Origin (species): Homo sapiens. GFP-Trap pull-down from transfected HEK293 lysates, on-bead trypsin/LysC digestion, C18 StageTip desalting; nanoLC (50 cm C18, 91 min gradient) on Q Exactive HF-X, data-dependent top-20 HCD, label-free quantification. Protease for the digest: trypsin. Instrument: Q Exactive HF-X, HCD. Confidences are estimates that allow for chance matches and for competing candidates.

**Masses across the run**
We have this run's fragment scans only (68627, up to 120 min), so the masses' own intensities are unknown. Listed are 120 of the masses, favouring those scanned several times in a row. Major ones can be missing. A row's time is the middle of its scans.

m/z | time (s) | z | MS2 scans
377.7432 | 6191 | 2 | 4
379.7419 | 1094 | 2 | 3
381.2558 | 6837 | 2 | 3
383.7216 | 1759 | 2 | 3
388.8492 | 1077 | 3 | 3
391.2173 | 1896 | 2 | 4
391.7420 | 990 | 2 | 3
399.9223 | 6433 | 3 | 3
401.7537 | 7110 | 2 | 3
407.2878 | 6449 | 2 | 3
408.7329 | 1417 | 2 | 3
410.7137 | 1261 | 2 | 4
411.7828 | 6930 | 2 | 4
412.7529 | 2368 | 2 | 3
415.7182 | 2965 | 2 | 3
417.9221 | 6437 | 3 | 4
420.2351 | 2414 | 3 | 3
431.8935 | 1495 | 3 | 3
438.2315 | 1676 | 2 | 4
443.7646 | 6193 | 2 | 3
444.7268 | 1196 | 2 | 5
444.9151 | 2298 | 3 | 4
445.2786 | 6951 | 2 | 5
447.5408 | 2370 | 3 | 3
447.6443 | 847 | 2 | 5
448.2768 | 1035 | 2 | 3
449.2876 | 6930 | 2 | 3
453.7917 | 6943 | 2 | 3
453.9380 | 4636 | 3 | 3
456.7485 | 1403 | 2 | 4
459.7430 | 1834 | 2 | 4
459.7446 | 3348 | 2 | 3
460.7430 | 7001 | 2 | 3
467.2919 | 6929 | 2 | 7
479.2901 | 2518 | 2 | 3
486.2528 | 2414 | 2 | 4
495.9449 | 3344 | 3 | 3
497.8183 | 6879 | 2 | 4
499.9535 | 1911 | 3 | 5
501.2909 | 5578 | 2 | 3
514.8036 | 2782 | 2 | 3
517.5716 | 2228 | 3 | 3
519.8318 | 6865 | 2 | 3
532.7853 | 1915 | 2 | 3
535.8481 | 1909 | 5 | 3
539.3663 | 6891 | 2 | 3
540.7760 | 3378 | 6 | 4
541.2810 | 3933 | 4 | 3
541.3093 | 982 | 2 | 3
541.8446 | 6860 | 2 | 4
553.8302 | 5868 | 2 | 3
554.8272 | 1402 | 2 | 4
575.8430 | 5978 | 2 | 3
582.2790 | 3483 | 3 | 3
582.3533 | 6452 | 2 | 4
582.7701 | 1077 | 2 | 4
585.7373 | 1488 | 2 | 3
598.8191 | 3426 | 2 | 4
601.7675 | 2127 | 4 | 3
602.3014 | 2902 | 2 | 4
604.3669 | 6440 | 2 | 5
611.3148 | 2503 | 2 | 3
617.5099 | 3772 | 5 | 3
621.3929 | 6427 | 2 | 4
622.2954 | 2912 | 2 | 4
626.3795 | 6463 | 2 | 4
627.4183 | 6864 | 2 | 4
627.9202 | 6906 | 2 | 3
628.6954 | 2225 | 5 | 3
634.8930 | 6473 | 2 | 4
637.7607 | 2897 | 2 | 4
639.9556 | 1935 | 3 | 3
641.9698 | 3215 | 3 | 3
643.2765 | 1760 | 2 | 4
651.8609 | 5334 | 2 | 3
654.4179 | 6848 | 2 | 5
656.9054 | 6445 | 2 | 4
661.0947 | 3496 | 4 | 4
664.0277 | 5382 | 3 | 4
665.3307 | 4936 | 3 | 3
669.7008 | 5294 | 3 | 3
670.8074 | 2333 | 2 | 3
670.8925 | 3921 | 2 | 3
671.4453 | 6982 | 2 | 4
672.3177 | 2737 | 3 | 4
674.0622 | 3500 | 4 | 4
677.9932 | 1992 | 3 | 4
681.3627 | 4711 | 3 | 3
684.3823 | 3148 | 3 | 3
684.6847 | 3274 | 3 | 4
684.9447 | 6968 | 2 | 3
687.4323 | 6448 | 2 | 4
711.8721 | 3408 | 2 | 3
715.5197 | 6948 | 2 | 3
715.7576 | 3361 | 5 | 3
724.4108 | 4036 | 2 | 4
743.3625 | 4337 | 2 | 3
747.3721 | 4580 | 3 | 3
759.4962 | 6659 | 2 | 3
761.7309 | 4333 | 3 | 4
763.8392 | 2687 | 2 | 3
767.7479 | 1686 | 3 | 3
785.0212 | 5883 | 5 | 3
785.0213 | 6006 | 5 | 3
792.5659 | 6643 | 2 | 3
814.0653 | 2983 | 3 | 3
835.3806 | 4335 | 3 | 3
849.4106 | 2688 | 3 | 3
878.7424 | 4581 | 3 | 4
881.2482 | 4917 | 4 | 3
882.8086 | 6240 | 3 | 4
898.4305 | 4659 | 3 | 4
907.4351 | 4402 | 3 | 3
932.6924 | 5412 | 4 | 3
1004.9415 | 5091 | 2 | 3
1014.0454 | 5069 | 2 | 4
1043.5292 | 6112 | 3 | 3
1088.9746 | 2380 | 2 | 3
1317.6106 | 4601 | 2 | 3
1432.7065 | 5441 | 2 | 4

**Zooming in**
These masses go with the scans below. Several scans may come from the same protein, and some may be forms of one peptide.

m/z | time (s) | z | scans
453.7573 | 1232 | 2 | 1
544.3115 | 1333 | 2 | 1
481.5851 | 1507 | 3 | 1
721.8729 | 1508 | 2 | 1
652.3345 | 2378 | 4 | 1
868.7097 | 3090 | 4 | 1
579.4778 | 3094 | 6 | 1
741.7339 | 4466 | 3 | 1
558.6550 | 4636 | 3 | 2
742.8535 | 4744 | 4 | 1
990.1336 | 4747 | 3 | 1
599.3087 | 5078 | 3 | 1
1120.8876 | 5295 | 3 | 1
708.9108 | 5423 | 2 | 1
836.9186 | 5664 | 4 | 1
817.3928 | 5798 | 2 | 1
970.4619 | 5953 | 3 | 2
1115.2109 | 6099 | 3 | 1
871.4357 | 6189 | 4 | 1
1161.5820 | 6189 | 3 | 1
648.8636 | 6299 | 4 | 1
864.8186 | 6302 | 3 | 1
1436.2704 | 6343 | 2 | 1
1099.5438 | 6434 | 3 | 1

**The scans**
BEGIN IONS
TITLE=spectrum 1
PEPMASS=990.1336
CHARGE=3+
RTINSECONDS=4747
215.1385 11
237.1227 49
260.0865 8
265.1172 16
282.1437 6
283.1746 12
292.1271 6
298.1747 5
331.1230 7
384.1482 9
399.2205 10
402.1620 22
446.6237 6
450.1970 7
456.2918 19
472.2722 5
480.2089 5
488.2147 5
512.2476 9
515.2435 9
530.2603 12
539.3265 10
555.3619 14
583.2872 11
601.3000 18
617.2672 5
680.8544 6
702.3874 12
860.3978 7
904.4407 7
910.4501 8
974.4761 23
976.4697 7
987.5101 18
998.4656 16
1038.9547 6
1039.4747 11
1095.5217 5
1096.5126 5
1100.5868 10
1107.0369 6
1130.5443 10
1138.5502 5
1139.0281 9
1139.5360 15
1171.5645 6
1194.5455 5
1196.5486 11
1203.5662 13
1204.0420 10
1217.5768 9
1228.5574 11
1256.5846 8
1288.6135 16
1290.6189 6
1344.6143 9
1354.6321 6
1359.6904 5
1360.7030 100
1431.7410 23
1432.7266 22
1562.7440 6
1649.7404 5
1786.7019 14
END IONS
Best match: TYQGLESLEEVCVYHSGVPIFHEGM[Oxidation]K 99%
Protein: Cysteine and histidine-rich domain-containing protein 1 (CHORDC1, Q9UHD1)
Peak labels: 237.1227 a2, 265.1172 b2, 450.1970 b4, 480.2089 y4, 617.2672 y5, 860.3978 y15²⁺, 974.4761 y8, 1038.9547 y18²⁺, 1095.5217 y19²⁺, 1107.0369 y20-CH4SO²⁺, 1130.5443 y10, 1139.0281 y20²⁺, 1139.5360 y20²⁺ M+1, 1194.5455 y21-H2O²⁺, 1203.5662 y21²⁺, 1217.5768 y11, 1288.6135 y23²⁺, 1354.6321 y12
Likely co-fragmented peptide: SGDAAIVDM[Oxidation]VPGKPM[Oxidation]CVESFSDYPPLGR (3+), giving 260.0865 b3, 331.1230 b4, 402.1620 b5, 515.2435 b6, 539.3265 y5, 702.3874 y6, 904.4407 y8, 1138.5502 y10

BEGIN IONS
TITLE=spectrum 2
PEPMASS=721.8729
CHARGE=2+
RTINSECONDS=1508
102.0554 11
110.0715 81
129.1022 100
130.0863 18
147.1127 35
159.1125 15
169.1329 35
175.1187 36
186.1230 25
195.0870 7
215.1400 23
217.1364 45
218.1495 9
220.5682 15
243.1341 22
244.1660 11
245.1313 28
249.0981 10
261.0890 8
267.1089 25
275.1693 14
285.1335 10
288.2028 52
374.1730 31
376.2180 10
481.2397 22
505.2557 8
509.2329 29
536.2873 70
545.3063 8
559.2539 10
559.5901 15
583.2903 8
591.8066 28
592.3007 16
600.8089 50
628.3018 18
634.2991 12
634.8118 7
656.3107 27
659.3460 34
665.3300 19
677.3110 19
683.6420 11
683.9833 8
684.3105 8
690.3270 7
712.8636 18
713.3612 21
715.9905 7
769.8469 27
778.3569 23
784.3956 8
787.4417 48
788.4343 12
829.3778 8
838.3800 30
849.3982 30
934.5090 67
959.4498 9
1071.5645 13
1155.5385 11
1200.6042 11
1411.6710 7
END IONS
Best match: LEEHFKNQELR 99%
Protein: Importin-5 (IPO5, O00410)
Peak labels: 102.0554 imm E, 110.0715 imm H, 175.1187 y1, 215.1400 a2, 243.1341 b2, 249.0981 int. EH-H2O, 267.1089 int. EH, 285.1335 int. HF, 288.2028 y2, 481.2397 a4, 509.2329 b4, 536.2873 y8²⁺, 545.3063 y4, 591.8066 y9-H2O²⁺, 592.3007 y9-NH3²⁺, 600.8089 y9²⁺, 634.8118 b10²⁺, 656.3107 b5, 659.3460 y5, 665.3300 y10²⁺, 712.8636 p-H2O²⁺, 713.3612 p-NH3²⁺, 784.3956 b6, 787.4417 y6, 934.5090 y7, 1071.5645 y8, 1155.5385 b9, 1200.6042 y9

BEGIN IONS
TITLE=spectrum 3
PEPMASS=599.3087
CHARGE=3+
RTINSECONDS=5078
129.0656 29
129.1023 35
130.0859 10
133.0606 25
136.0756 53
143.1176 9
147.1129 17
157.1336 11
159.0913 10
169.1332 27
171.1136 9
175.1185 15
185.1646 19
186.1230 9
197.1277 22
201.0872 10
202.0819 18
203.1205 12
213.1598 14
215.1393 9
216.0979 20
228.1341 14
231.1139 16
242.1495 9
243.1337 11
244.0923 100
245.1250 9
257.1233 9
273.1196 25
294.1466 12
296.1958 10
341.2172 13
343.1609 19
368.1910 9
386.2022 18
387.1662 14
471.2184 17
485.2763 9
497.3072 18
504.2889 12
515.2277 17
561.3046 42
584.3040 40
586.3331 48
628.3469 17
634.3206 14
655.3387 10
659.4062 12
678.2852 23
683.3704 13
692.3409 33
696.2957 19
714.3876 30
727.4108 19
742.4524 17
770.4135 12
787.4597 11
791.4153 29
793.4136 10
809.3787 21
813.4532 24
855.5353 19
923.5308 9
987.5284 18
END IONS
Best match: EFQQYLPVVMGPLM[Oxidation]K 99%
Protein: Importin-5 (IPO5, O00410)
Peak labels: 129.1023 y1-H2O, 130.0859 y1-NH3, 136.0756 imm Y, 147.1129 y1, 294.1466 y2, 296.1958 int. PVV, 387.1662 b3-H2O, 497.3072 y5-CH4SO, 504.2889 y4, 515.2277 b4-H2O, 561.3046 y5, 628.3469 y6-CH4SO, 678.2852 b5-H2O, 692.3409 y6, 696.2957 b5, 727.4108 y7-CH4SO, 791.4153 y7, 809.3787 b6, 923.5308 y9-CH4SO, 987.5284 y9

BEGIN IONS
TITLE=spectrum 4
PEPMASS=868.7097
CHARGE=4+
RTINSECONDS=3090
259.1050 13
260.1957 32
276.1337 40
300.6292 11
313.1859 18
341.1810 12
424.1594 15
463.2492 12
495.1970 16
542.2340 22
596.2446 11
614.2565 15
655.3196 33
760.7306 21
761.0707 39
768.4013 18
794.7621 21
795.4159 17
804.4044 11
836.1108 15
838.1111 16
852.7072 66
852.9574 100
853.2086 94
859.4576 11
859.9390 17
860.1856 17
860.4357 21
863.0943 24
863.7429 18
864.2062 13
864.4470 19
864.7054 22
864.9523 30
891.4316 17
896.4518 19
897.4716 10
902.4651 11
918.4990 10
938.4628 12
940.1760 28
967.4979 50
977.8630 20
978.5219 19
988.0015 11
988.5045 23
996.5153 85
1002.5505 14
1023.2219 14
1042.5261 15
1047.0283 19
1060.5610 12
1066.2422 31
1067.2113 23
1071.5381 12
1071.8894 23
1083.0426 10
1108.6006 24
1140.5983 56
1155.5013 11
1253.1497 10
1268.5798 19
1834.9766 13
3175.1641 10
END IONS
Best match: FQEHIIQAPKPVEAIKRPSPDEPM[Oxidation]TNLELK 90%
Protein: Cysteine and histidine-rich domain-containing protein 1 (CHORDC1, Q9UHD1)
Peak labels: 259.1050 b2-NH3, 260.1957 y2, 276.1337 b2, 313.1859 int. IQA, 542.2340 b4, 655.3196 b5, 760.7306 y20³⁺, 761.0707 y20³⁺ M+1, 768.4013 b6, 794.7621 b21³⁺, 852.7072 p-CH4SO⁴⁺, 852.9574 p-CH4SO⁴⁺ M+1, 853.2086 p-CH4SO⁴⁺ M+2, 859.4576 y23³⁺, 864.2062 p-H2O⁴⁺, 864.4470 y7, 896.4518 b7, 967.4979 b8, 1023.2219 y27³⁺, 1042.5261 y18²⁺, 1066.2422 y28³⁺, 1071.5381 b28³⁺, 1108.6006 y20-CH4SO²⁺, 1140.5983 y20²⁺, 1253.1497 y22²⁺

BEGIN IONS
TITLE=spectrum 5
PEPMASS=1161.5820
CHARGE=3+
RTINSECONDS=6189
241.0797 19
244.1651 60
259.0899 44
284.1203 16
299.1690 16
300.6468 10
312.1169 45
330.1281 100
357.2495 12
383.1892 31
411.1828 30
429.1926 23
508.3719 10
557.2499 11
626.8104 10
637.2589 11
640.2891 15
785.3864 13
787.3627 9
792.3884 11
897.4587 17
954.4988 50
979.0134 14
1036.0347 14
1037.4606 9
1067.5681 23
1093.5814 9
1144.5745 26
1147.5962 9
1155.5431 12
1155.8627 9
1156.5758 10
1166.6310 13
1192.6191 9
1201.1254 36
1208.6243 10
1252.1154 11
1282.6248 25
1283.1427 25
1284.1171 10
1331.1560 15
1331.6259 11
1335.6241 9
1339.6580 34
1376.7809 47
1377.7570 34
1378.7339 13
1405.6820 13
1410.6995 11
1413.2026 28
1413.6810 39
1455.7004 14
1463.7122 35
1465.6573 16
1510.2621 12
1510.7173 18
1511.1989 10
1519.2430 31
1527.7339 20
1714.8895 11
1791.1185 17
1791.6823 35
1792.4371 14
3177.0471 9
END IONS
Best match: EEAVQTFNYLCDLIESNHPIVLGPNNTNLPK 99%
Protein: Importin-5 (IPO5, O00410)
Peak labels: 241.0797 b2-H2O, 244.1651 y2, 259.0899 b2, 299.1690 int. AVQ, 312.1169 b3-H2O, 330.1281 b3, 357.2495 y3, 411.1828 b4-H2O, 429.1926 b4, 557.2499 b5, 640.2891 b6-H2O, 787.3627 b7-H2O, 897.4587 y8, 954.4988 y9, 979.0134 y18²⁺, 1067.5681 y10, 1144.5745 y21²⁺, 1155.5431 p-H2O³⁺, 1166.6310 y11, 1192.6191 y22-NH3²⁺, 1201.1254 y22²⁺, 1282.6248 y23²⁺, 1331.1560 y24-NH3²⁺, 1339.6580 y24²⁺, 1376.7809 y13, 1413.2026 y25²⁺, 1463.7122 y26²⁺, 1519.2430 y27-NH3²⁺, 1527.7339 y27²⁺, 1714.8895 y16

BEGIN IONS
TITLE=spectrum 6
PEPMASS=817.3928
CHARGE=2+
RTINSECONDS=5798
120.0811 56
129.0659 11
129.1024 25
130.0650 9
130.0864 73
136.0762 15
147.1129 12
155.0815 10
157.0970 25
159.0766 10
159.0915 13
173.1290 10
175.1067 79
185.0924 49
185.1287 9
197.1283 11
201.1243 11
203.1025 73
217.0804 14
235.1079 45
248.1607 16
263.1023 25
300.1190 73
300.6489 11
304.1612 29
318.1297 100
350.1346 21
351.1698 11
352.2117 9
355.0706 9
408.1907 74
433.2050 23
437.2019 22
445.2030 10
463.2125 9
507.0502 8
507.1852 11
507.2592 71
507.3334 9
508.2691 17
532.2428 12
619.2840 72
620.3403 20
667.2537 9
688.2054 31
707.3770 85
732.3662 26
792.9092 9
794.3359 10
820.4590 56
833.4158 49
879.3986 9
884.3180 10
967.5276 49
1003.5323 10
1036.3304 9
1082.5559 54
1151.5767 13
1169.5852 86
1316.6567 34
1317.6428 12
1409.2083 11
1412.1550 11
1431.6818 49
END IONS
Best match: TTDFSDFLSIVGCTK 99%
Protein: Cysteine and histidine-rich domain-containing protein 1 (CHORDC1, Q9UHD1)
Peak labels: 120.0811 imm F, 129.1024 y1-H2O, 130.0864 y1-NH3, 147.1129 y1, 157.0970 int. VG, 173.1290 int. LS-CO, 175.1067 a2, 185.0924 b2-H2O, 201.1243 int. LS, 203.1025 b2, 217.0804 int. TD, 235.1079 int. FS, 248.1607 y2, 263.1023 int. DF, 300.1190 b3-H2O, 318.1297 b3, 350.1346 int. DFS, 351.1698 y3, 408.1907 y4, 507.2592 y5, 620.3403 y6, 667.2537 b6, 707.3770 y7, 820.4590 y8, 967.5276 y9, 1082.5559 y10, 1151.5767 y11-H2O, 1169.5852 y11, 1316.6567 y12, 1431.6818 y13

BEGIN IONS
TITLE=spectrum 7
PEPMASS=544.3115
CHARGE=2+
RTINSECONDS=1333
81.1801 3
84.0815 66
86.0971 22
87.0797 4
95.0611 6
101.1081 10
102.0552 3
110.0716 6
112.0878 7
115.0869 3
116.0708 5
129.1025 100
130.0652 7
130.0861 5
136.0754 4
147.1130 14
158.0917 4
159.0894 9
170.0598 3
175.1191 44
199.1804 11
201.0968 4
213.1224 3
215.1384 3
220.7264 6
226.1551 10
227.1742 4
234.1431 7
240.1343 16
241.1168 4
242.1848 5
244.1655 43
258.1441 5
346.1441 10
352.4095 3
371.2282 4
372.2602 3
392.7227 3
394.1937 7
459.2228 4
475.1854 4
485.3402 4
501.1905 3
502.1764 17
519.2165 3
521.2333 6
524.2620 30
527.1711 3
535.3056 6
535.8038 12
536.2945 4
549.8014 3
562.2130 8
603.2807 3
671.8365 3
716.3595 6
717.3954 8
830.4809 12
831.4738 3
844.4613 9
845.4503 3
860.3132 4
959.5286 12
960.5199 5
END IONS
Best match: KELCELKPK 99%
Protein: Cysteine and histidine-rich domain-containing protein 1 (CHORDC1, Q9UHD1)
Peak labels: 84.0815 imm K-NH3, 86.0971 imm L/I, 101.1081 a1, 102.0552 imm E, 129.1025 y1-H2O, 130.0861 y1-NH3, 147.1130 y1, 226.1551 y2-H2O, 240.1343 b2-H2O, 241.1168 b2-NH3, 244.1655 y2, 258.1441 b2, 346.1441 int. ELC, 371.2282 b3, 372.2602 y3, 475.1854 int. ELCE, 485.3402 y4, 535.3056 p-H2O²⁺, 535.8038 p-NH3²⁺, 603.2807 b5, 716.3595 b6, 717.3954 y6, 830.4809 y7, 844.4613 b7, 959.5286 y8

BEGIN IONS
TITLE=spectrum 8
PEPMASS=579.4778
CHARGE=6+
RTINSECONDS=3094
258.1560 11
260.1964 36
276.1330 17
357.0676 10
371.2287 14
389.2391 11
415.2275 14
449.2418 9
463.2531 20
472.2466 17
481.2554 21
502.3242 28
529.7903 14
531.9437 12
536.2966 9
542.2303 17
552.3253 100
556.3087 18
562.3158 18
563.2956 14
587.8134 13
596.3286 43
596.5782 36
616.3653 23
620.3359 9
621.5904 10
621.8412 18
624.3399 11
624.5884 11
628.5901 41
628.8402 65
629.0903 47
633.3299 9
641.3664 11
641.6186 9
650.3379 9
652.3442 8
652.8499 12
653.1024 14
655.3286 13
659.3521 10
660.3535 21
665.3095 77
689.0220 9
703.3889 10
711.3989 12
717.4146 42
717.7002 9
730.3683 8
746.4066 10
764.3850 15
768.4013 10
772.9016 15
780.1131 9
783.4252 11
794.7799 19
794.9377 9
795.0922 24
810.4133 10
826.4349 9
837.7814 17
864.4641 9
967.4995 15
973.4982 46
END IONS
The same neutral mass as scan 4, at another charge and at about the same time. Recurring here: that scan's b2, b4, b5, b6, b8, b21³⁺ and y2.
Best match: FQEHIIQAPKPVEAIKRPSPDEPM[Oxidation]TNLELK 99%
Protein: Cysteine and histidine-rich domain-containing protein 1 (CHORDC1, Q9UHD1)
Peak labels: 260.1964 y2, 276.1330 b2, 371.2287 y3-H2O, 389.2391 y3, 472.2466 y8-H2O²⁺, 481.2554 y8²⁺, 502.3242 y4, 542.2303 b4, 587.8134 b10-H2O²⁺, 616.3653 y5, 652.3442 y17³⁺, 655.3286 b5, 717.4146 y6, 768.4013 b6, 794.7799 b21³⁺, 794.9377 b14²⁺, 837.7814 b22³⁺, 967.4995 b8

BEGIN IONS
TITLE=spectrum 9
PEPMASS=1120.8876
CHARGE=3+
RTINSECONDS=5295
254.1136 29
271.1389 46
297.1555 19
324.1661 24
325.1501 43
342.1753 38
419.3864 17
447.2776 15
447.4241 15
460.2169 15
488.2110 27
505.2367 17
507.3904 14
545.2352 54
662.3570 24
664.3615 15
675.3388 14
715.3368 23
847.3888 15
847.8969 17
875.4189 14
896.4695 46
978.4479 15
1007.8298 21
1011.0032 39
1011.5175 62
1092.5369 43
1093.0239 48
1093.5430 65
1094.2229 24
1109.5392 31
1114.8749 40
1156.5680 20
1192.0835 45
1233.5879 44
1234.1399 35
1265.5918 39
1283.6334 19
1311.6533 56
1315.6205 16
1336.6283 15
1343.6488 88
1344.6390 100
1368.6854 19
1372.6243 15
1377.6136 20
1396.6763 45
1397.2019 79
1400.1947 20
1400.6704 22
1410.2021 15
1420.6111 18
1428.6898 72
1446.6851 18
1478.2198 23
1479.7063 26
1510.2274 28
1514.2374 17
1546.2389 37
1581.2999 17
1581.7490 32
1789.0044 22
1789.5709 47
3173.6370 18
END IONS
Best match: QAAAYGLGVM[Oxidation]AQYGGDNYRPFCTEALPLLVR 90%
Protein: Importin-5 (IPO5, O00410)
Peak labels: 254.1136 b3-NH3, 271.1389 b3, 324.1661 b4-H2O, 325.1501 b4-NH3, 342.1753 b4, 447.2776 y8-NH3²⁺, 488.2110 b5-NH3, 505.2367 b5, 545.2352 b6-NH3, 675.3388 b7, 715.3368 b8-NH3, 896.4695 y15²⁺, 978.4479 b10, 1011.0032 y18²⁺, 1092.5369 y19²⁺, 1114.8749 p-H2O³⁺, 1156.5680 y20²⁺, 1192.0835 y21²⁺, 1265.5918 y22²⁺, 1311.6533 y24-CH4SO²⁺, 1343.6488 y24²⁺, 1400.1947 y25²⁺, 1428.6898 y26²⁺, 1478.2198 y27-CH4SO²⁺, 1510.2274 y27²⁺

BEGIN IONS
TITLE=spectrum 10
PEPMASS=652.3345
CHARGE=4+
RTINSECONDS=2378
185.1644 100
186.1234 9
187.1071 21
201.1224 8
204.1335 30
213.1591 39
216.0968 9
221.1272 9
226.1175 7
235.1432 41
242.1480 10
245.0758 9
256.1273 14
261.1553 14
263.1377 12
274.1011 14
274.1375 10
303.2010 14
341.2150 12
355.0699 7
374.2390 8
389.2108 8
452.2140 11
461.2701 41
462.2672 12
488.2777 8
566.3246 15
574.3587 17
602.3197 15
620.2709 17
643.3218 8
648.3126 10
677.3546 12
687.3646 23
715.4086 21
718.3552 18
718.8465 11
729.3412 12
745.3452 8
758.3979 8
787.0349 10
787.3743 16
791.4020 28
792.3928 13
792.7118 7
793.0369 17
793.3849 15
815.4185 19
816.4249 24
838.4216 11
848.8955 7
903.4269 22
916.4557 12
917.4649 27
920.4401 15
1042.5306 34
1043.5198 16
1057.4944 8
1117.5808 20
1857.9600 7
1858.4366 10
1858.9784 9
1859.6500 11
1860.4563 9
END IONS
Best match: VIQSADSKTKENVNATENCISAVGK 90%
Protein: Importin-5 (IPO5, O00410)
Peak labels: 185.1644 a2, 186.1234 y2-H2O, 187.1071 y2-NH3, 204.1335 y2, 213.1591 b2, 274.1011 int. SAD, 303.2010 y3, 341.2150 b3, 374.2390 y4, 452.2140 y9-NH3²⁺, 461.2701 y5, 574.3587 y6, 677.3546 y7, 791.4020 y8, 903.4269 y9-NH3, 920.4401 y9

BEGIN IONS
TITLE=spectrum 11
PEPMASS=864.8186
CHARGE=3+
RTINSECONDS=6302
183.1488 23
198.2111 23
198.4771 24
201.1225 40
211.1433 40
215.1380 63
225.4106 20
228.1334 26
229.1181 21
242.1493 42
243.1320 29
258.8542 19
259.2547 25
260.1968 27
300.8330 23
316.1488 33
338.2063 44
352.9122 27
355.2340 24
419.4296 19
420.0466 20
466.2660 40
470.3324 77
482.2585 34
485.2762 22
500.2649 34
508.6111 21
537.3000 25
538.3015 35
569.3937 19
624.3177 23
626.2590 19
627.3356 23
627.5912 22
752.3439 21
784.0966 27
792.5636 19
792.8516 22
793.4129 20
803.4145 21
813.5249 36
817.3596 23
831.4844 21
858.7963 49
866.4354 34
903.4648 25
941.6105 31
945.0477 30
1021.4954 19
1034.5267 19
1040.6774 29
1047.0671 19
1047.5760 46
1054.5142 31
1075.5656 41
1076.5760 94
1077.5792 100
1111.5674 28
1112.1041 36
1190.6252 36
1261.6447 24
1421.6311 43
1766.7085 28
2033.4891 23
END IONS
Best match: ELKEGFVEYTEQVVKLMVPLLK 90%
Protein: Importin-5 (IPO5, O00410)
Peak labels: 215.1380 a2, 243.1320 b2, 260.1968 y2, 470.3324 y4, 482.2585 b4-H2O, 500.2649 b4, 569.3937 y5, 784.0966 y20³⁺, 803.4145 b7, 813.5249 y7, 858.7963 p-H2O³⁺, 941.6105 y8, 945.0477 y16²⁺, 1040.6774 y9, 1047.0671 y18²⁺, 1047.5760 y18²⁺ M+1

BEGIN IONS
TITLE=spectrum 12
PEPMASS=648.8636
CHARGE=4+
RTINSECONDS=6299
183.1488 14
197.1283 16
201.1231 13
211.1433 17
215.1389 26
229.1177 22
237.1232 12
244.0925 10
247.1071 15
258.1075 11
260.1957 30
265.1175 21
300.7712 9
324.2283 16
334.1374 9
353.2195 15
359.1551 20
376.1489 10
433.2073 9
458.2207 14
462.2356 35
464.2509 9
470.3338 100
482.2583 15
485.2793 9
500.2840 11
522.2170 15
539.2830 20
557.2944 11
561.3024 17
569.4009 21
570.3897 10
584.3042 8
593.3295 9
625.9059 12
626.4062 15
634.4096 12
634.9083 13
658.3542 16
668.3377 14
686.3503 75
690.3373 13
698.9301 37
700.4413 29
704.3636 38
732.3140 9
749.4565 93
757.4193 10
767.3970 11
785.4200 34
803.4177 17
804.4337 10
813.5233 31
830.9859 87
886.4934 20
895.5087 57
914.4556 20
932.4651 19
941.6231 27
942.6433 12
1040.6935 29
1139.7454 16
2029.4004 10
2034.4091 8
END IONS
The same neutral mass as scan 11, in a different charge state and at about the same time. The peaks in common include scan 11's b7, y2, y4, y5, y7, y8 and y9.
Best match: ELKEGFVEYTEQVVKLMVPLLK 99%
Protein: Importin-5 (IPO5, O00410)
Peak labels: 183.1488 int. PL-CO, 197.1283 int. VP, 201.1231 int. VE-CO, 211.1433 int. PL, 215.1389 a2, 229.1177 int. VE, 237.1232 int. YT-CO, 247.1071 int. YT-H2O, 258.1075 int. EQ, 260.1957 y2, 265.1175 int. YT, 324.2283 int. PLL, 334.1374 int. EGF, 353.2195 b3-H2O, 359.1551 int. TEQ, 433.2073 int. EGFV, 458.2207 b8-NH3²⁺, 462.2356 int. KEGF, 470.3338 y4, 482.2583 b4-H2O, 522.2170 int. YTEQ, 539.2830 b5-H2O, 557.2944 b5, 569.4009 y5, 570.3897 y10²⁺, 625.9059 y11-NH3²⁺, 626.4062 y11-NH3²⁺ M+1, 634.4096 y11²⁺, 634.9083 y11²⁺ M+1, 686.3503 b6-H2O, 698.9301 y12²⁺, 700.4413 y6, 704.3636 b6, 749.4565 y13²⁺, 785.4200 b7-H2O, 803.4177 b7, 813.5233 y7, 830.9859 y14²⁺, 886.4934 y15-H2O²⁺, 895.5087 y15²⁺, 914.4556 b8-H2O, 932.4651 b8, 941.6231 y8, 1040.6935 y9, 1139.7454 y10

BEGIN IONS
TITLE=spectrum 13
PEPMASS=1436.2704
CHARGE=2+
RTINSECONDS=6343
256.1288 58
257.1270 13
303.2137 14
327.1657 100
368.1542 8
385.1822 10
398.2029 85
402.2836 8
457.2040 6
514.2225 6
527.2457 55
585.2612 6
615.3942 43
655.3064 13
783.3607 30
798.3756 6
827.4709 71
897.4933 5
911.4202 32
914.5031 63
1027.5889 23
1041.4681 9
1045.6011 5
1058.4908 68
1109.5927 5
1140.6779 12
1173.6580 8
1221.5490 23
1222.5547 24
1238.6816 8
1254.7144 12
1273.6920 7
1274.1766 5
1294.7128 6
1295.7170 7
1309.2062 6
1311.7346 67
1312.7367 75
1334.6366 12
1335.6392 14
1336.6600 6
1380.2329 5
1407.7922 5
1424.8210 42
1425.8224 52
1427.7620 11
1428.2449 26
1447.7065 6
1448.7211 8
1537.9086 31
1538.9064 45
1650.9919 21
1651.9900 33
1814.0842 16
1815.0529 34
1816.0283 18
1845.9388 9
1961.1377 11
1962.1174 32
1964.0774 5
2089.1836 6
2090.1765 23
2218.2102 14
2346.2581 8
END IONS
Best match: [Acetyl]-AAAAAEQQQFYLLLGNLLSPDNVVRK 99%
Protein: Importin-5 (IPO5, O00410)
Peak labels: 256.1288 b3, 303.2137 y2, 327.1657 b4, 385.1822 int. QQQ, 398.2029 b5, 402.2836 y3, 457.2040 int. AEQQ, 514.2225 int. EQQQ, 527.2457 b6, 615.3942 y5, 655.3064 b7, 783.3607 b8, 827.4709 y7, 911.4202 b9, 914.5031 y8, 1027.5889 y9, 1041.4681 b10-NH3, 1058.4908 b10, 1140.6779 y10, 1221.5490 b11, 1222.5547 b11 M+1, 1254.7144 y11, 1294.7128 y12-NH3, 1295.7170 y12-NH3 M+1, 1311.7346 y12, 1312.7367 y12 M+1, 1334.6366 b12, 1335.6392 b12 M+1, 1407.7922 y13-NH3, 1424.8210 y13, 1425.8224 y13 M+1, 1427.7620 p-NH3²⁺, 1447.7065 b13, 1448.7211 b13 M+1, 1537.9086 y14, 1538.9064 y14 M+1, 1650.9919 y15, 1651.9900 y15 M+1, 1961.1377 y17, 2089.1836 y18

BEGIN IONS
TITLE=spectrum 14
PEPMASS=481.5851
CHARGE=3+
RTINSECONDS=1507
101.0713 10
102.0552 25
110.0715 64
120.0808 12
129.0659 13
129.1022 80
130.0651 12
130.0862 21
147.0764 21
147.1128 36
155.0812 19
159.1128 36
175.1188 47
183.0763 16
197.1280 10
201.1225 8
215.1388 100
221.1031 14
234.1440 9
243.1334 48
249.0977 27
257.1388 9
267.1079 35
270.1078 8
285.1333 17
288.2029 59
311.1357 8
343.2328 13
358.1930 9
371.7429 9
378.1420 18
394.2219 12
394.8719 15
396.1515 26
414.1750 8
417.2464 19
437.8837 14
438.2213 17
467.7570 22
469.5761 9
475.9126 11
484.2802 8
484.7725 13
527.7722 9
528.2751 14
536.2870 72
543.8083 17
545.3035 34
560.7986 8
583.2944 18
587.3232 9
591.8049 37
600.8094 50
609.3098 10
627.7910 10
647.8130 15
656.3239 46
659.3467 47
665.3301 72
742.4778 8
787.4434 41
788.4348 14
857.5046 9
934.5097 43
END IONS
The same neutral mass as scan 2, in a different charge state and at about the same time. Recurring here: scan 2's y2, y4, y5, y6, y7, y8²⁺, y9²⁺ and y10²⁺.
Best match: LEEHFKNQELR 99%
Protein: Importin-5 (IPO5, O00410)
Peak labels: 101.0713 imm Q, 102.0552 imm E, 110.0715 imm H, 120.0808 imm F, 175.1188 y1, 215.1388 a2, 243.1334 b2, 249.0977 int. EH-H2O, 257.1388 int. HF-CO, 267.1079 int. EH, 285.1333 int. HF, 288.2029 y2, 378.1420 int. EEH-H2O, 394.2219 y6²⁺, 396.1515 int. EEH, 414.1750 int. EHF, 417.2464 y3, 467.7570 y7²⁺, 475.9126 p-NH3³⁺, 527.7722 y8-NH3²⁺, 528.2751 y4-NH3, 536.2870 y8²⁺, 545.3035 y4, 591.8049 y9-H2O²⁺, 600.8094 y9²⁺, 656.3239 y10-H2O²⁺, 659.3467 y5, 665.3301 y10²⁺, 787.4434 y6, 934.5097 y7

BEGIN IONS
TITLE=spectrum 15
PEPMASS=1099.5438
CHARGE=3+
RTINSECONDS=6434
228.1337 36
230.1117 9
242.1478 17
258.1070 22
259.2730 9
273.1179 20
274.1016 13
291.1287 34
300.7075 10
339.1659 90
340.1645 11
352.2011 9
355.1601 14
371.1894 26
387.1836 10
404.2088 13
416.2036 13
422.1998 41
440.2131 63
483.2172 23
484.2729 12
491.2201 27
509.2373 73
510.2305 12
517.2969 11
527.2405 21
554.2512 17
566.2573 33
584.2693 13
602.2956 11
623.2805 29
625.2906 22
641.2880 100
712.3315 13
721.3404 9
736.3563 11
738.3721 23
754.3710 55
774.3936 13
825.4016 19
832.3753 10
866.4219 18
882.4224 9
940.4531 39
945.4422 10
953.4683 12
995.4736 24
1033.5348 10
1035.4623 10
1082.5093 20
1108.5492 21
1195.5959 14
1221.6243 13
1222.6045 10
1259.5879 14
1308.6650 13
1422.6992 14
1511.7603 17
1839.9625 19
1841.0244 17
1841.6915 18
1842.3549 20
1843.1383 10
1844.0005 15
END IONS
Best match: [Gln->pyro-Glu]-QVQTSGGLWTECIAQLSPEQQAAIQELLNSA 90%
Protein: Importin-5 (IPO5, O00410)
Peak labels: 228.1337 int. VQ, 230.1117 int. QT, 242.1478 int. QL, 258.1070 int. EQ, 273.1179 y3-H2O, 274.1016 y3-NH3, 291.1287 y3, 339.1659 b3, 355.1601 int. PEQ, 371.1894 int. IQE, 387.1836 y4-NH3, 404.2088 y4, 422.1998 b4-H2O, 440.2131 b4, 483.2172 int. PEQQ, 484.2729 int. IQEL, 509.2373 b5-H2O, 517.2969 y5, 527.2405 b5, 566.2573 b6-H2O, 584.2693 b6, 623.2805 b7-H2O, 625.2906 int. PEQQAA, 641.2880 b7, 736.3563 b8-H2O, 754.3710 b8, 774.3936 y7, 940.4531 b9, 1511.7603 y14, 1839.9625 y17

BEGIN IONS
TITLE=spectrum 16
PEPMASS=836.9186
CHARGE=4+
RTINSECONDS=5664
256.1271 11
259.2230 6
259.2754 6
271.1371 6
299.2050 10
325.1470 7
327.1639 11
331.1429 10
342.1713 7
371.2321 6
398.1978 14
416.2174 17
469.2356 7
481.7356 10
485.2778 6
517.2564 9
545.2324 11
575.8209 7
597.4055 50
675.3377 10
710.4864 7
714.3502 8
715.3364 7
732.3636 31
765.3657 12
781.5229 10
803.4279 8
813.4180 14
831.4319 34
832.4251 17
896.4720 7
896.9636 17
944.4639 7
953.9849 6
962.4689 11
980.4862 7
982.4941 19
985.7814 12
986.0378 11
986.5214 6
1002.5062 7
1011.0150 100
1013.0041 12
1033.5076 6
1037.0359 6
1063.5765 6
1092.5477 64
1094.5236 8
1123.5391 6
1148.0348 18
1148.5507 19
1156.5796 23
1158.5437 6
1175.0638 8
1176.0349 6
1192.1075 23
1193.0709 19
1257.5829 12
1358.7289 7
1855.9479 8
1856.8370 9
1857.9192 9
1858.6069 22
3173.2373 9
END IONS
Against scan 9, the neutral mass is about 16.00 Da lighter. The peaks in common include that scan's b3, b4, b7, y15²⁺, y18²⁺, y19²⁺, y20²⁺ and y21²⁺. Shifted by that mass, divided by the ion's charge: that scan's b10 to 962.4689, y22²⁺ to 1257.5829.
Best match: QAAAYGLGVMAQYGGDNYRPFCTEALPLLVR 99%
Protein: Importin-5 (IPO5, O00410)
Peak labels: 271.1371 b3, 299.2050 y5²⁺, 325.1470 b4-NH3, 331.1429 int. MAQ, 342.1713 b4, 545.2324 b6-NH3, 597.4055 y5, 675.3377 b7, 710.4864 y6, 714.3502 b8-H2O, 715.3364 b8-NH3, 732.3636 b8, 781.5229 y7, 813.4180 b9-H2O, 831.4319 b9, 832.4251 p-H2O⁴⁺, 896.4720 y15²⁺, 944.4639 b10-H2O, 953.9849 y16²⁺, 962.4689 b10, 982.4941 y17²⁺, 1002.5062 y18-NH3²⁺, 1011.0150 y18²⁺, 1033.5076 b11, 1092.5477 y19²⁺, 1148.0348 y20-NH3²⁺, 1156.5796 y20²⁺, 1192.1075 y21²⁺, 1257.5829 y22²⁺, 1358.7289 y12

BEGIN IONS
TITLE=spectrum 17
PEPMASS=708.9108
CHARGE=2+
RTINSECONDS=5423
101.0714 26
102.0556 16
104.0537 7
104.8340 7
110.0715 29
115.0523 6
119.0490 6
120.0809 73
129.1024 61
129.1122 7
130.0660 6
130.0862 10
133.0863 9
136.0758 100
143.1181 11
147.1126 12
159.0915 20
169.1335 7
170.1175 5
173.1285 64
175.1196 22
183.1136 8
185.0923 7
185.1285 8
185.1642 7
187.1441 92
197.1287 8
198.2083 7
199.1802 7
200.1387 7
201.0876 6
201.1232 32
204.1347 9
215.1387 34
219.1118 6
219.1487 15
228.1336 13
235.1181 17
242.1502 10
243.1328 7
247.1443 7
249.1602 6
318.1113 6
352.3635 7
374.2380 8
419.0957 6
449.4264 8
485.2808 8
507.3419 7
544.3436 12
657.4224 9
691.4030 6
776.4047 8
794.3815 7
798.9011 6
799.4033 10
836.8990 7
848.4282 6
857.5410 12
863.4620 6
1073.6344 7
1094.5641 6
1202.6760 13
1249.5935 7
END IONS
Best match: TIECISLIGLAVGK 99%
Protein: Importin-5 (IPO5, O00410)
Peak labels: 102.0556 imm E, 129.1024 y1-H2O, 130.0862 y1-NH3, 147.1126 y1, 187.1441 a2, 197.1287 b2-H2O, 204.1347 y2, 215.1387 b2, 228.1336 int. AVG, 242.1502 int. GLA, 374.2380 y4, 544.3436 y6, 657.4224 y7, 857.5410 y9, 1073.6344 y11, 1202.6760 y12

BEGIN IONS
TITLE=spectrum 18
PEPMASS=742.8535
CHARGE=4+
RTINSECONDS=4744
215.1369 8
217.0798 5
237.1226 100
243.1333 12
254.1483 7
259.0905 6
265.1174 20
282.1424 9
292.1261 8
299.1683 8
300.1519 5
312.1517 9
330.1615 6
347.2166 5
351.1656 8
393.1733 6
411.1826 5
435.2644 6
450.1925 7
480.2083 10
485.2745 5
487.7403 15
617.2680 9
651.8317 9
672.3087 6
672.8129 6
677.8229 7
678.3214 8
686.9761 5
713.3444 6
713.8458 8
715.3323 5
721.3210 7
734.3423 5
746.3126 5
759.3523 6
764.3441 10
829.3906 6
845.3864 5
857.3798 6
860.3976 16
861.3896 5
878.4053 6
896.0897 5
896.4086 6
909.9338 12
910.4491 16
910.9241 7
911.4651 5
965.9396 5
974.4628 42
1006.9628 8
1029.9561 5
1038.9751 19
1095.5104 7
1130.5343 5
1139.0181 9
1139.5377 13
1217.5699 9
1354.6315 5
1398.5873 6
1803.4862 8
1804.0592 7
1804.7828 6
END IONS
The same neutral mass as scan 1, at another charge and at about the same time. Recurring here: that scan's y5, y8, y11, y12, y15²⁺, y18²⁺, y19²⁺ and y20²⁺.
Best match: TYQGLESLEEVCVYHSGVPIFHEGM[Oxidation]K 99%
Protein: Cysteine and histidine-rich domain-containing protein 1 (CHORDC1, Q9UHD1)
Peak labels: 215.1369 int. LE-CO, 217.0798 int. ES, 237.1226 a2, 243.1333 int. LE, 254.1483 int. GVP, 259.0905 int. EE, 265.1174 b2, 282.1424 int. GLE-H2O, 292.1261 int. YQ, 299.1683 int. QGL, 300.1519 int. GLE, 312.1517 int. LES-H2O, 330.1615 int. LES, 351.1656 y3, 393.1733 b3, 450.1925 b4, 480.2083 y4, 487.7403 y8²⁺, 617.2680 y5, 677.8229 y12²⁺, 678.3214 y12²⁺ M+1, 746.3126 y6-H2O, 759.3523 y13²⁺, 764.3441 y6, 860.3976 y15²⁺, 909.9338 y16²⁺, 910.9241 b16-H2O²⁺, 965.9396 y17-NH3²⁺, 974.4628 y8, 1029.9561 y18-H2O²⁺, 1038.9751 y18²⁺, 1095.5104 y19²⁺, 1130.5343 y20-NH3²⁺, 1139.0181 y20²⁺, 1217.5699 y11, 1354.6315 y12

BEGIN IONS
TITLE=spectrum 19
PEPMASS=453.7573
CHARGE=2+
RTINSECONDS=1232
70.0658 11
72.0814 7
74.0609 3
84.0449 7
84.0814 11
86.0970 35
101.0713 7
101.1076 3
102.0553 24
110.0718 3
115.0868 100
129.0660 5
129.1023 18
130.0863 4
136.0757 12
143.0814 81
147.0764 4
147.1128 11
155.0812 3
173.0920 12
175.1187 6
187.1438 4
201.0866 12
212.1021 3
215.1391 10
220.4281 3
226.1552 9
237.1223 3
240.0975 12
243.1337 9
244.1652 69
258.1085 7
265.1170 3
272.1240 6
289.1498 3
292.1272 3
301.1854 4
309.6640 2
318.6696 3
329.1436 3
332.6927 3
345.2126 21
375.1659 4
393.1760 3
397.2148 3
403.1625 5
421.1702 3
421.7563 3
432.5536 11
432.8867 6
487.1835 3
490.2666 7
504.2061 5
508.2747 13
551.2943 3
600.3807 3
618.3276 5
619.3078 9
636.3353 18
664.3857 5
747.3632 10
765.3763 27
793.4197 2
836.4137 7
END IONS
Best match: IEITM[Oxidation]RK 50%
Protein: Cysteine and histidine-rich domain-containing protein 1 (CHORDC1, Q9UHD1), if the peptide is right
Peak labels: 74.0609 imm T, 84.0449 imm E-H2O, 84.0814 imm K-NH3, 86.0970 imm L/I, 101.1076 imm K, 102.0553 imm E, 129.1023 y1-H2O, 130.0863 y1-NH3, 147.1128 y1, 215.1391 a2, 243.1337 b2, 332.6927 y5²⁺, 397.2148 y6²⁺, 421.7563 p-CH4SO²⁺, 551.2943 y4, 600.3807 y5-CH4SO, 664.3857 y5, 793.4197 y6
Likely co-fragmented peptide: AAEQYTPK (2+), giving 143.0814 b2, 244.1652 y2, 272.1240 b3, 345.2126 y3, 508.2747 y4, 636.3353 y5, 765.3763 y6, 836.4137 y7

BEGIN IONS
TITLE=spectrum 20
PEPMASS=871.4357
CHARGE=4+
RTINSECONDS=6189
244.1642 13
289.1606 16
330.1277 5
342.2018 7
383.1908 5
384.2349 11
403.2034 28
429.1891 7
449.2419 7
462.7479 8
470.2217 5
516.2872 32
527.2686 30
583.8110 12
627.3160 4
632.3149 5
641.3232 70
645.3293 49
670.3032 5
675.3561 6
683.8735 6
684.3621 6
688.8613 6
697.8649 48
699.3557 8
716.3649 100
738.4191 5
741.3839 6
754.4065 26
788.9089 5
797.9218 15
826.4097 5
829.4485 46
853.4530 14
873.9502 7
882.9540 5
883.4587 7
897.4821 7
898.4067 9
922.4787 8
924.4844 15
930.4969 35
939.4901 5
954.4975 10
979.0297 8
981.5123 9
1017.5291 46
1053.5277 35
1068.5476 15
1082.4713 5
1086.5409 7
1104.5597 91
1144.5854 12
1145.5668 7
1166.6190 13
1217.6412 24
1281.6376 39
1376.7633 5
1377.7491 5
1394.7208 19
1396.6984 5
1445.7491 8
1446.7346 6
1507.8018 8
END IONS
Same neutral mass as scan 5, at another charge and at about the same time. The peaks in common include scan 5's b3, y2, y9, y18²⁺ and y21²⁺.
Best match: EEAVQTFNYLCDLIESNHPIVLGPNNTNLPK 90%
Protein: Importin-5 (IPO5, O00410)
Peak labels: 244.1642 y2, 330.1277 b3, 449.2419 y8²⁺, 897.4821 y8, 922.4787 y17²⁺, 954.4975 y9, 979.0297 y18²⁺, 1082.4713 b9, 1144.5854 y21²⁺
Likely co-fragmented peptide: GGLRPGSLDAEIDLLSSTLAELNGGR (3+), giving 289.1606 y3, 384.2349 b4, 403.2034 y4, 516.2872 y5, 645.3293 y6, 716.3649 y7, 738.4191 b8, 829.4485 y8, 853.4530 b9, 924.4844 b10, 930.4969 y9, 1017.5291 y10, 1053.5277 b11, 1104.5597 y11, 1166.6190 b12, 1217.6412 y12, 1281.6376 b13, 1394.7208 b14, 1445.7491 y14, 1507.8018 b15

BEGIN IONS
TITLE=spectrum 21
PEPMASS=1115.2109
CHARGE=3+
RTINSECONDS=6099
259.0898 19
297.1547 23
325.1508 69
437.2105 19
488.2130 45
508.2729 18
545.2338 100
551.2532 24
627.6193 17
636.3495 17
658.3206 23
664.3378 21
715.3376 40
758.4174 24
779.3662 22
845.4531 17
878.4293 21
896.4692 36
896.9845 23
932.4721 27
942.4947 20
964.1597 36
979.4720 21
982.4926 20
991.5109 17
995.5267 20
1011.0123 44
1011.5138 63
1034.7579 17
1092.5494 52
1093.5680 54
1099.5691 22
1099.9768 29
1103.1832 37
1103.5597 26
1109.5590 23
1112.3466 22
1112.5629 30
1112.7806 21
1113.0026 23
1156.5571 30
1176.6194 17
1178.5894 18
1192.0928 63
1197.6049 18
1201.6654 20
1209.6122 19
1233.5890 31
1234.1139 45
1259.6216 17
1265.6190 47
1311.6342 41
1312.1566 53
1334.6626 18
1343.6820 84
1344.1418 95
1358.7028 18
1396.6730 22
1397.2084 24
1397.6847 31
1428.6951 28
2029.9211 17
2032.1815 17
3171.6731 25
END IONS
Compared with scan 9, this peptide measures about 17.03 Da lighter. Shared peaks include that scan's y15²⁺, y18²⁺, y19²⁺, y20²⁺, y21²⁺, y22²⁺ and y26²⁺. Shifted by that mass: that scan's b4 to 325.1508, b5 to 488.2130, b7 to 658.3206.
Best match: [Gln->pyro-Glu]-QAAAYGLGVM[Oxidation]AQYGGDNYRPFCTEALPLLVR 90%
Protein: Importin-5 (IPO5, O00410)
Peak labels: 297.1547 a4, 325.1508 b4, 488.2130 b5, 545.2338 b6, 658.3206 b7, 715.3376 b8, 896.4692 y15²⁺, 982.4926 y17²⁺, 1011.0123 y18²⁺, 1011.5138 y18²⁺ M+1, 1092.5494 y19²⁺, 1109.5590 p-NH3³⁺, 1156.5571 y20²⁺, 1192.0928 y21²⁺, 1265.6190 y22²⁺, 1334.6626 y24-H2O²⁺, 1343.6820 y24²⁺, 1428.6951 y26²⁺

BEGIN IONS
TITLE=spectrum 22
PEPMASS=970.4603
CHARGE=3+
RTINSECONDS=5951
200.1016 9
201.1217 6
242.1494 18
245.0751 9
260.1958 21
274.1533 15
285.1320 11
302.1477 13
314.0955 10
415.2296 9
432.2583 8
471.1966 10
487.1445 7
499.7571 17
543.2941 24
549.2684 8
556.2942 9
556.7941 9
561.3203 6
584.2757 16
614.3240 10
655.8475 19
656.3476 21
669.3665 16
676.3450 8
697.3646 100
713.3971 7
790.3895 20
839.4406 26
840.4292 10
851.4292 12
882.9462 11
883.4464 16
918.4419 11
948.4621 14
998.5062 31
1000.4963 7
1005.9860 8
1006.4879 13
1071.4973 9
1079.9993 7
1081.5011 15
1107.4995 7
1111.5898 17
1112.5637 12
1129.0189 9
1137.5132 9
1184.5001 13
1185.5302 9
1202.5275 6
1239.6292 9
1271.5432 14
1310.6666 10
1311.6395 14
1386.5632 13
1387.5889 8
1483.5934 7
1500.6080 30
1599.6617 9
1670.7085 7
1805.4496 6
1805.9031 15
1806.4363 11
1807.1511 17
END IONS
Best match: HFADLLPGFLQAVNDSCYQNDDSVLK 99%
Protein: Importin-5 (IPO5, O00410)
Peak labels: 200.1016 int. QA, 242.1494 int. LQ, 260.1958 y2, 285.1320 b2, 302.1477 int. PGF, 415.2296 int. LPGF, 471.1966 b4, 499.7571 b9²⁺, 556.2942 b10²⁺, 556.7941 b10²⁺ M+1, 561.3203 y5, 584.2757 b5, 614.3240 int. PGFLQA, 655.8475 b12²⁺, 656.3476 b12²⁺ M+1, 669.3665 a6, 676.3450 y6, 697.3646 b6, 790.3895 y7, 851.4292 b8, 918.4419 y8, 998.5062 b9, 1081.5011 y9, 1111.5898 b10, 1184.5001 y10, 1239.6292 b11, 1271.5432 y11, 1310.6666 b12, 1386.5632 y12, 1483.5934 y13-NH3, 1500.6080 y13, 1599.6617 y14, 1670.7085 y15

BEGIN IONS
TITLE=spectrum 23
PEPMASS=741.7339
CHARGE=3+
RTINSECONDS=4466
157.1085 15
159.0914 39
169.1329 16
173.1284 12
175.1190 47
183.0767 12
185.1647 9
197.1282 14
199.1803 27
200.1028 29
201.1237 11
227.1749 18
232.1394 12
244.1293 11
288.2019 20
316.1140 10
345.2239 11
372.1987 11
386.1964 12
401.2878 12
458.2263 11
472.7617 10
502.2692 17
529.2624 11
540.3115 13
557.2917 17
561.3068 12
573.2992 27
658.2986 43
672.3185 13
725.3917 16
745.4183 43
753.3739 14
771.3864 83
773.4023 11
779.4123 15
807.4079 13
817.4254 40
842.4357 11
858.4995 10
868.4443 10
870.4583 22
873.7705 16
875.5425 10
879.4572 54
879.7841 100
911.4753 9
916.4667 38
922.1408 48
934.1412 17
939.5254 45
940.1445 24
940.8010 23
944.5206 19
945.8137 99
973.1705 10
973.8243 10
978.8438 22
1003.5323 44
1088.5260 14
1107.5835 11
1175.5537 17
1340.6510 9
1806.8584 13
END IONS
Best match: ILGKEFQQYLPVVM[Oxidation]GPLM[Oxidation]K 90%
Protein: Importin-5 (IPO5, O00410)
Peak labels: 199.1803 a2, 227.1749 b2, 472.7617 b8²⁺, 502.2692 y9²⁺, 561.3068 y5, 807.4079 y7, 944.5206 b8, 1003.5323 y9, 1107.5835 b9

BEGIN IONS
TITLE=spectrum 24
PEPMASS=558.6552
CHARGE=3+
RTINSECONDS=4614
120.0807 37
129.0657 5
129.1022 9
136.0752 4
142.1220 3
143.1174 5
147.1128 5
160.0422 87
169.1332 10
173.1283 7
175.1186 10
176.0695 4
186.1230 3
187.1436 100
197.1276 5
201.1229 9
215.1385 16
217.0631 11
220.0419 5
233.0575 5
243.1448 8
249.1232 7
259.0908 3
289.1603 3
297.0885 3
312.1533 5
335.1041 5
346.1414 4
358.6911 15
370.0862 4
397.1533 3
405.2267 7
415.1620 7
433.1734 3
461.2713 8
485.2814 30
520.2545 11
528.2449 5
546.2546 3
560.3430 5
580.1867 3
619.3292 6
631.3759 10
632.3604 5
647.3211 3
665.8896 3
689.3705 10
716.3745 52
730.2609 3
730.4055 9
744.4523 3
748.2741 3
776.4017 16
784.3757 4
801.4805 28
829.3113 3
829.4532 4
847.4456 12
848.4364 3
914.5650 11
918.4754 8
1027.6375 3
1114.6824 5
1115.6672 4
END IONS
Compared with scan 17, this peptide measures about 257.14 Da heavier. The peaks in common include scan 17's b2 and y1. Moved by the same mass: that scan's y2 to 461.2713 (y4 here), y4 to 631.3759 (y6 here), y6 to 801.4805 (y8 here), y7 to 914.5650 (y9 here), y9 to 1114.6824 (y11 here).
Best match: TIECISLIGLAVGKEK 99%
Protein: Importin-5 (IPO5, O00410)
Peak labels: 129.1022 y1-H2O, 147.1128 y1, 187.1436 a2, 197.1276 b2-H2O, 215.1385 b2, 346.1414 int. IEC, 433.1734 int. ECIS, 461.2713 y4, 560.3430 y5, 631.3759 y6, 665.8896 y13²⁺, 730.4055 y14²⁺, 744.4523 y7, 801.4805 y8, 914.5650 y9, 1027.6375 y10, 1114.6824 y11
Likely co-fragmented peptide: GAEEMETVIPVDVMR (3+), giving 129.0657 b2, 175.1186 y1, 405.2267 y3, 520.2545 y4, 716.3745 y6, 829.4532 y7

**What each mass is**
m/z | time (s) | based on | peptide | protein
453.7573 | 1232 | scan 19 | IEITM[Oxidation]RK (uncertain) | CHORDC1, if the peptide is right
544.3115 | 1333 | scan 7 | KELCELKPK | CHORDC1
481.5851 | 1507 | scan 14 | LEEHFKNQELR | IPO5
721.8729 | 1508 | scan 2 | LEEHFKNQELR | IPO5
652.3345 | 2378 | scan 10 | VIQSADSKTKENVNATENCISAVGK | IPO5
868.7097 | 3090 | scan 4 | FQEHIIQAPKPVEAIKRPSPDEPM[Oxidation]TNLELK | CHORDC1
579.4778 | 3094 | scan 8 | FQEHIIQAPKPVEAIKRPSPDEPM[Oxidation]TNLELK | CHORDC1
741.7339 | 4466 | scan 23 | ILGKEFQQYLPVVM[Oxidation]GPLM[Oxidation]K | IPO5
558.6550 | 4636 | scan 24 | TIECISLIGLAVGKEK | IPO5
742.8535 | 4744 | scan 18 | TYQGLESLEEVCVYHSGVPIFHEGM[Oxidation]K | CHORDC1
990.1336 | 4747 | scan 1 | TYQGLESLEEVCVYHSGVPIFHEGM[Oxidation]K | CHORDC1
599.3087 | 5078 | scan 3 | EFQQYLPVVMGPLM[Oxidation]K | IPO5
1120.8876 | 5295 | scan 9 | QAAAYGLGVM[Oxidation]AQYGGDNYRPFCTEALPLLVR | IPO5
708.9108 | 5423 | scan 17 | TIECISLIGLAVGK | IPO5
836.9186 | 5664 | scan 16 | QAAAYGLGVMAQYGGDNYRPFCTEALPLLVR | IPO5
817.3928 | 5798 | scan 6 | TTDFSDFLSIVGCTK | CHORDC1
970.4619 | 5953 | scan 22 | HFADLLPGFLQAVNDSCYQNDDSVLK | IPO5
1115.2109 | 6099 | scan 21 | [Gln->pyro-Glu]-QAAAYGLGVM[Oxidation]AQYGGDNYRPFCTEALPLLVR | IPO5
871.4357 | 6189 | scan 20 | EEAVQTFNYLCDLIESNHPIVLGPNNTNLPK | IPO5
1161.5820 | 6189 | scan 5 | EEAVQTFNYLCDLIESNHPIVLGPNNTNLPK | IPO5
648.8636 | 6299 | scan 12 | ELKEGFVEYTEQVVKLMVPLLK | IPO5
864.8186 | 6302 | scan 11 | ELKEGFVEYTEQVVKLMVPLLK | IPO5
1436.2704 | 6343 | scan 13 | [Acetyl]-AAAAAEQQQFYLLLGNLLSPDNVVRK | IPO5
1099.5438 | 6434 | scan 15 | [Gln->pyro-Glu]-QVQTSGGLWTECIAQLSPEQQAAIQELLNSA | IPO5

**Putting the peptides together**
- Scans 1, 4, 6, 7, 8 and 18: 4 peptides of Cysteine and histidine-rich domain-containing protein 1 (CHORDC1, Q9UHD1). These scans cover residues 47-61, 83-121 and 165-190 of its 332 residues. Scan 19 may belong here too.
- Scans 2, 3, 5, 9, 10, 11, 12, 13, 14, 15, 16, 17, 20, 21, 22, 23 and 24: 12 peptides of Importin-5 (IPO5, O00410). These scans cover residues 2-27, 213-238, 557-572, 614-632, 691-712, 801-811, 923-978, 1007-1037 and 1067-1097 of its 1097 residues.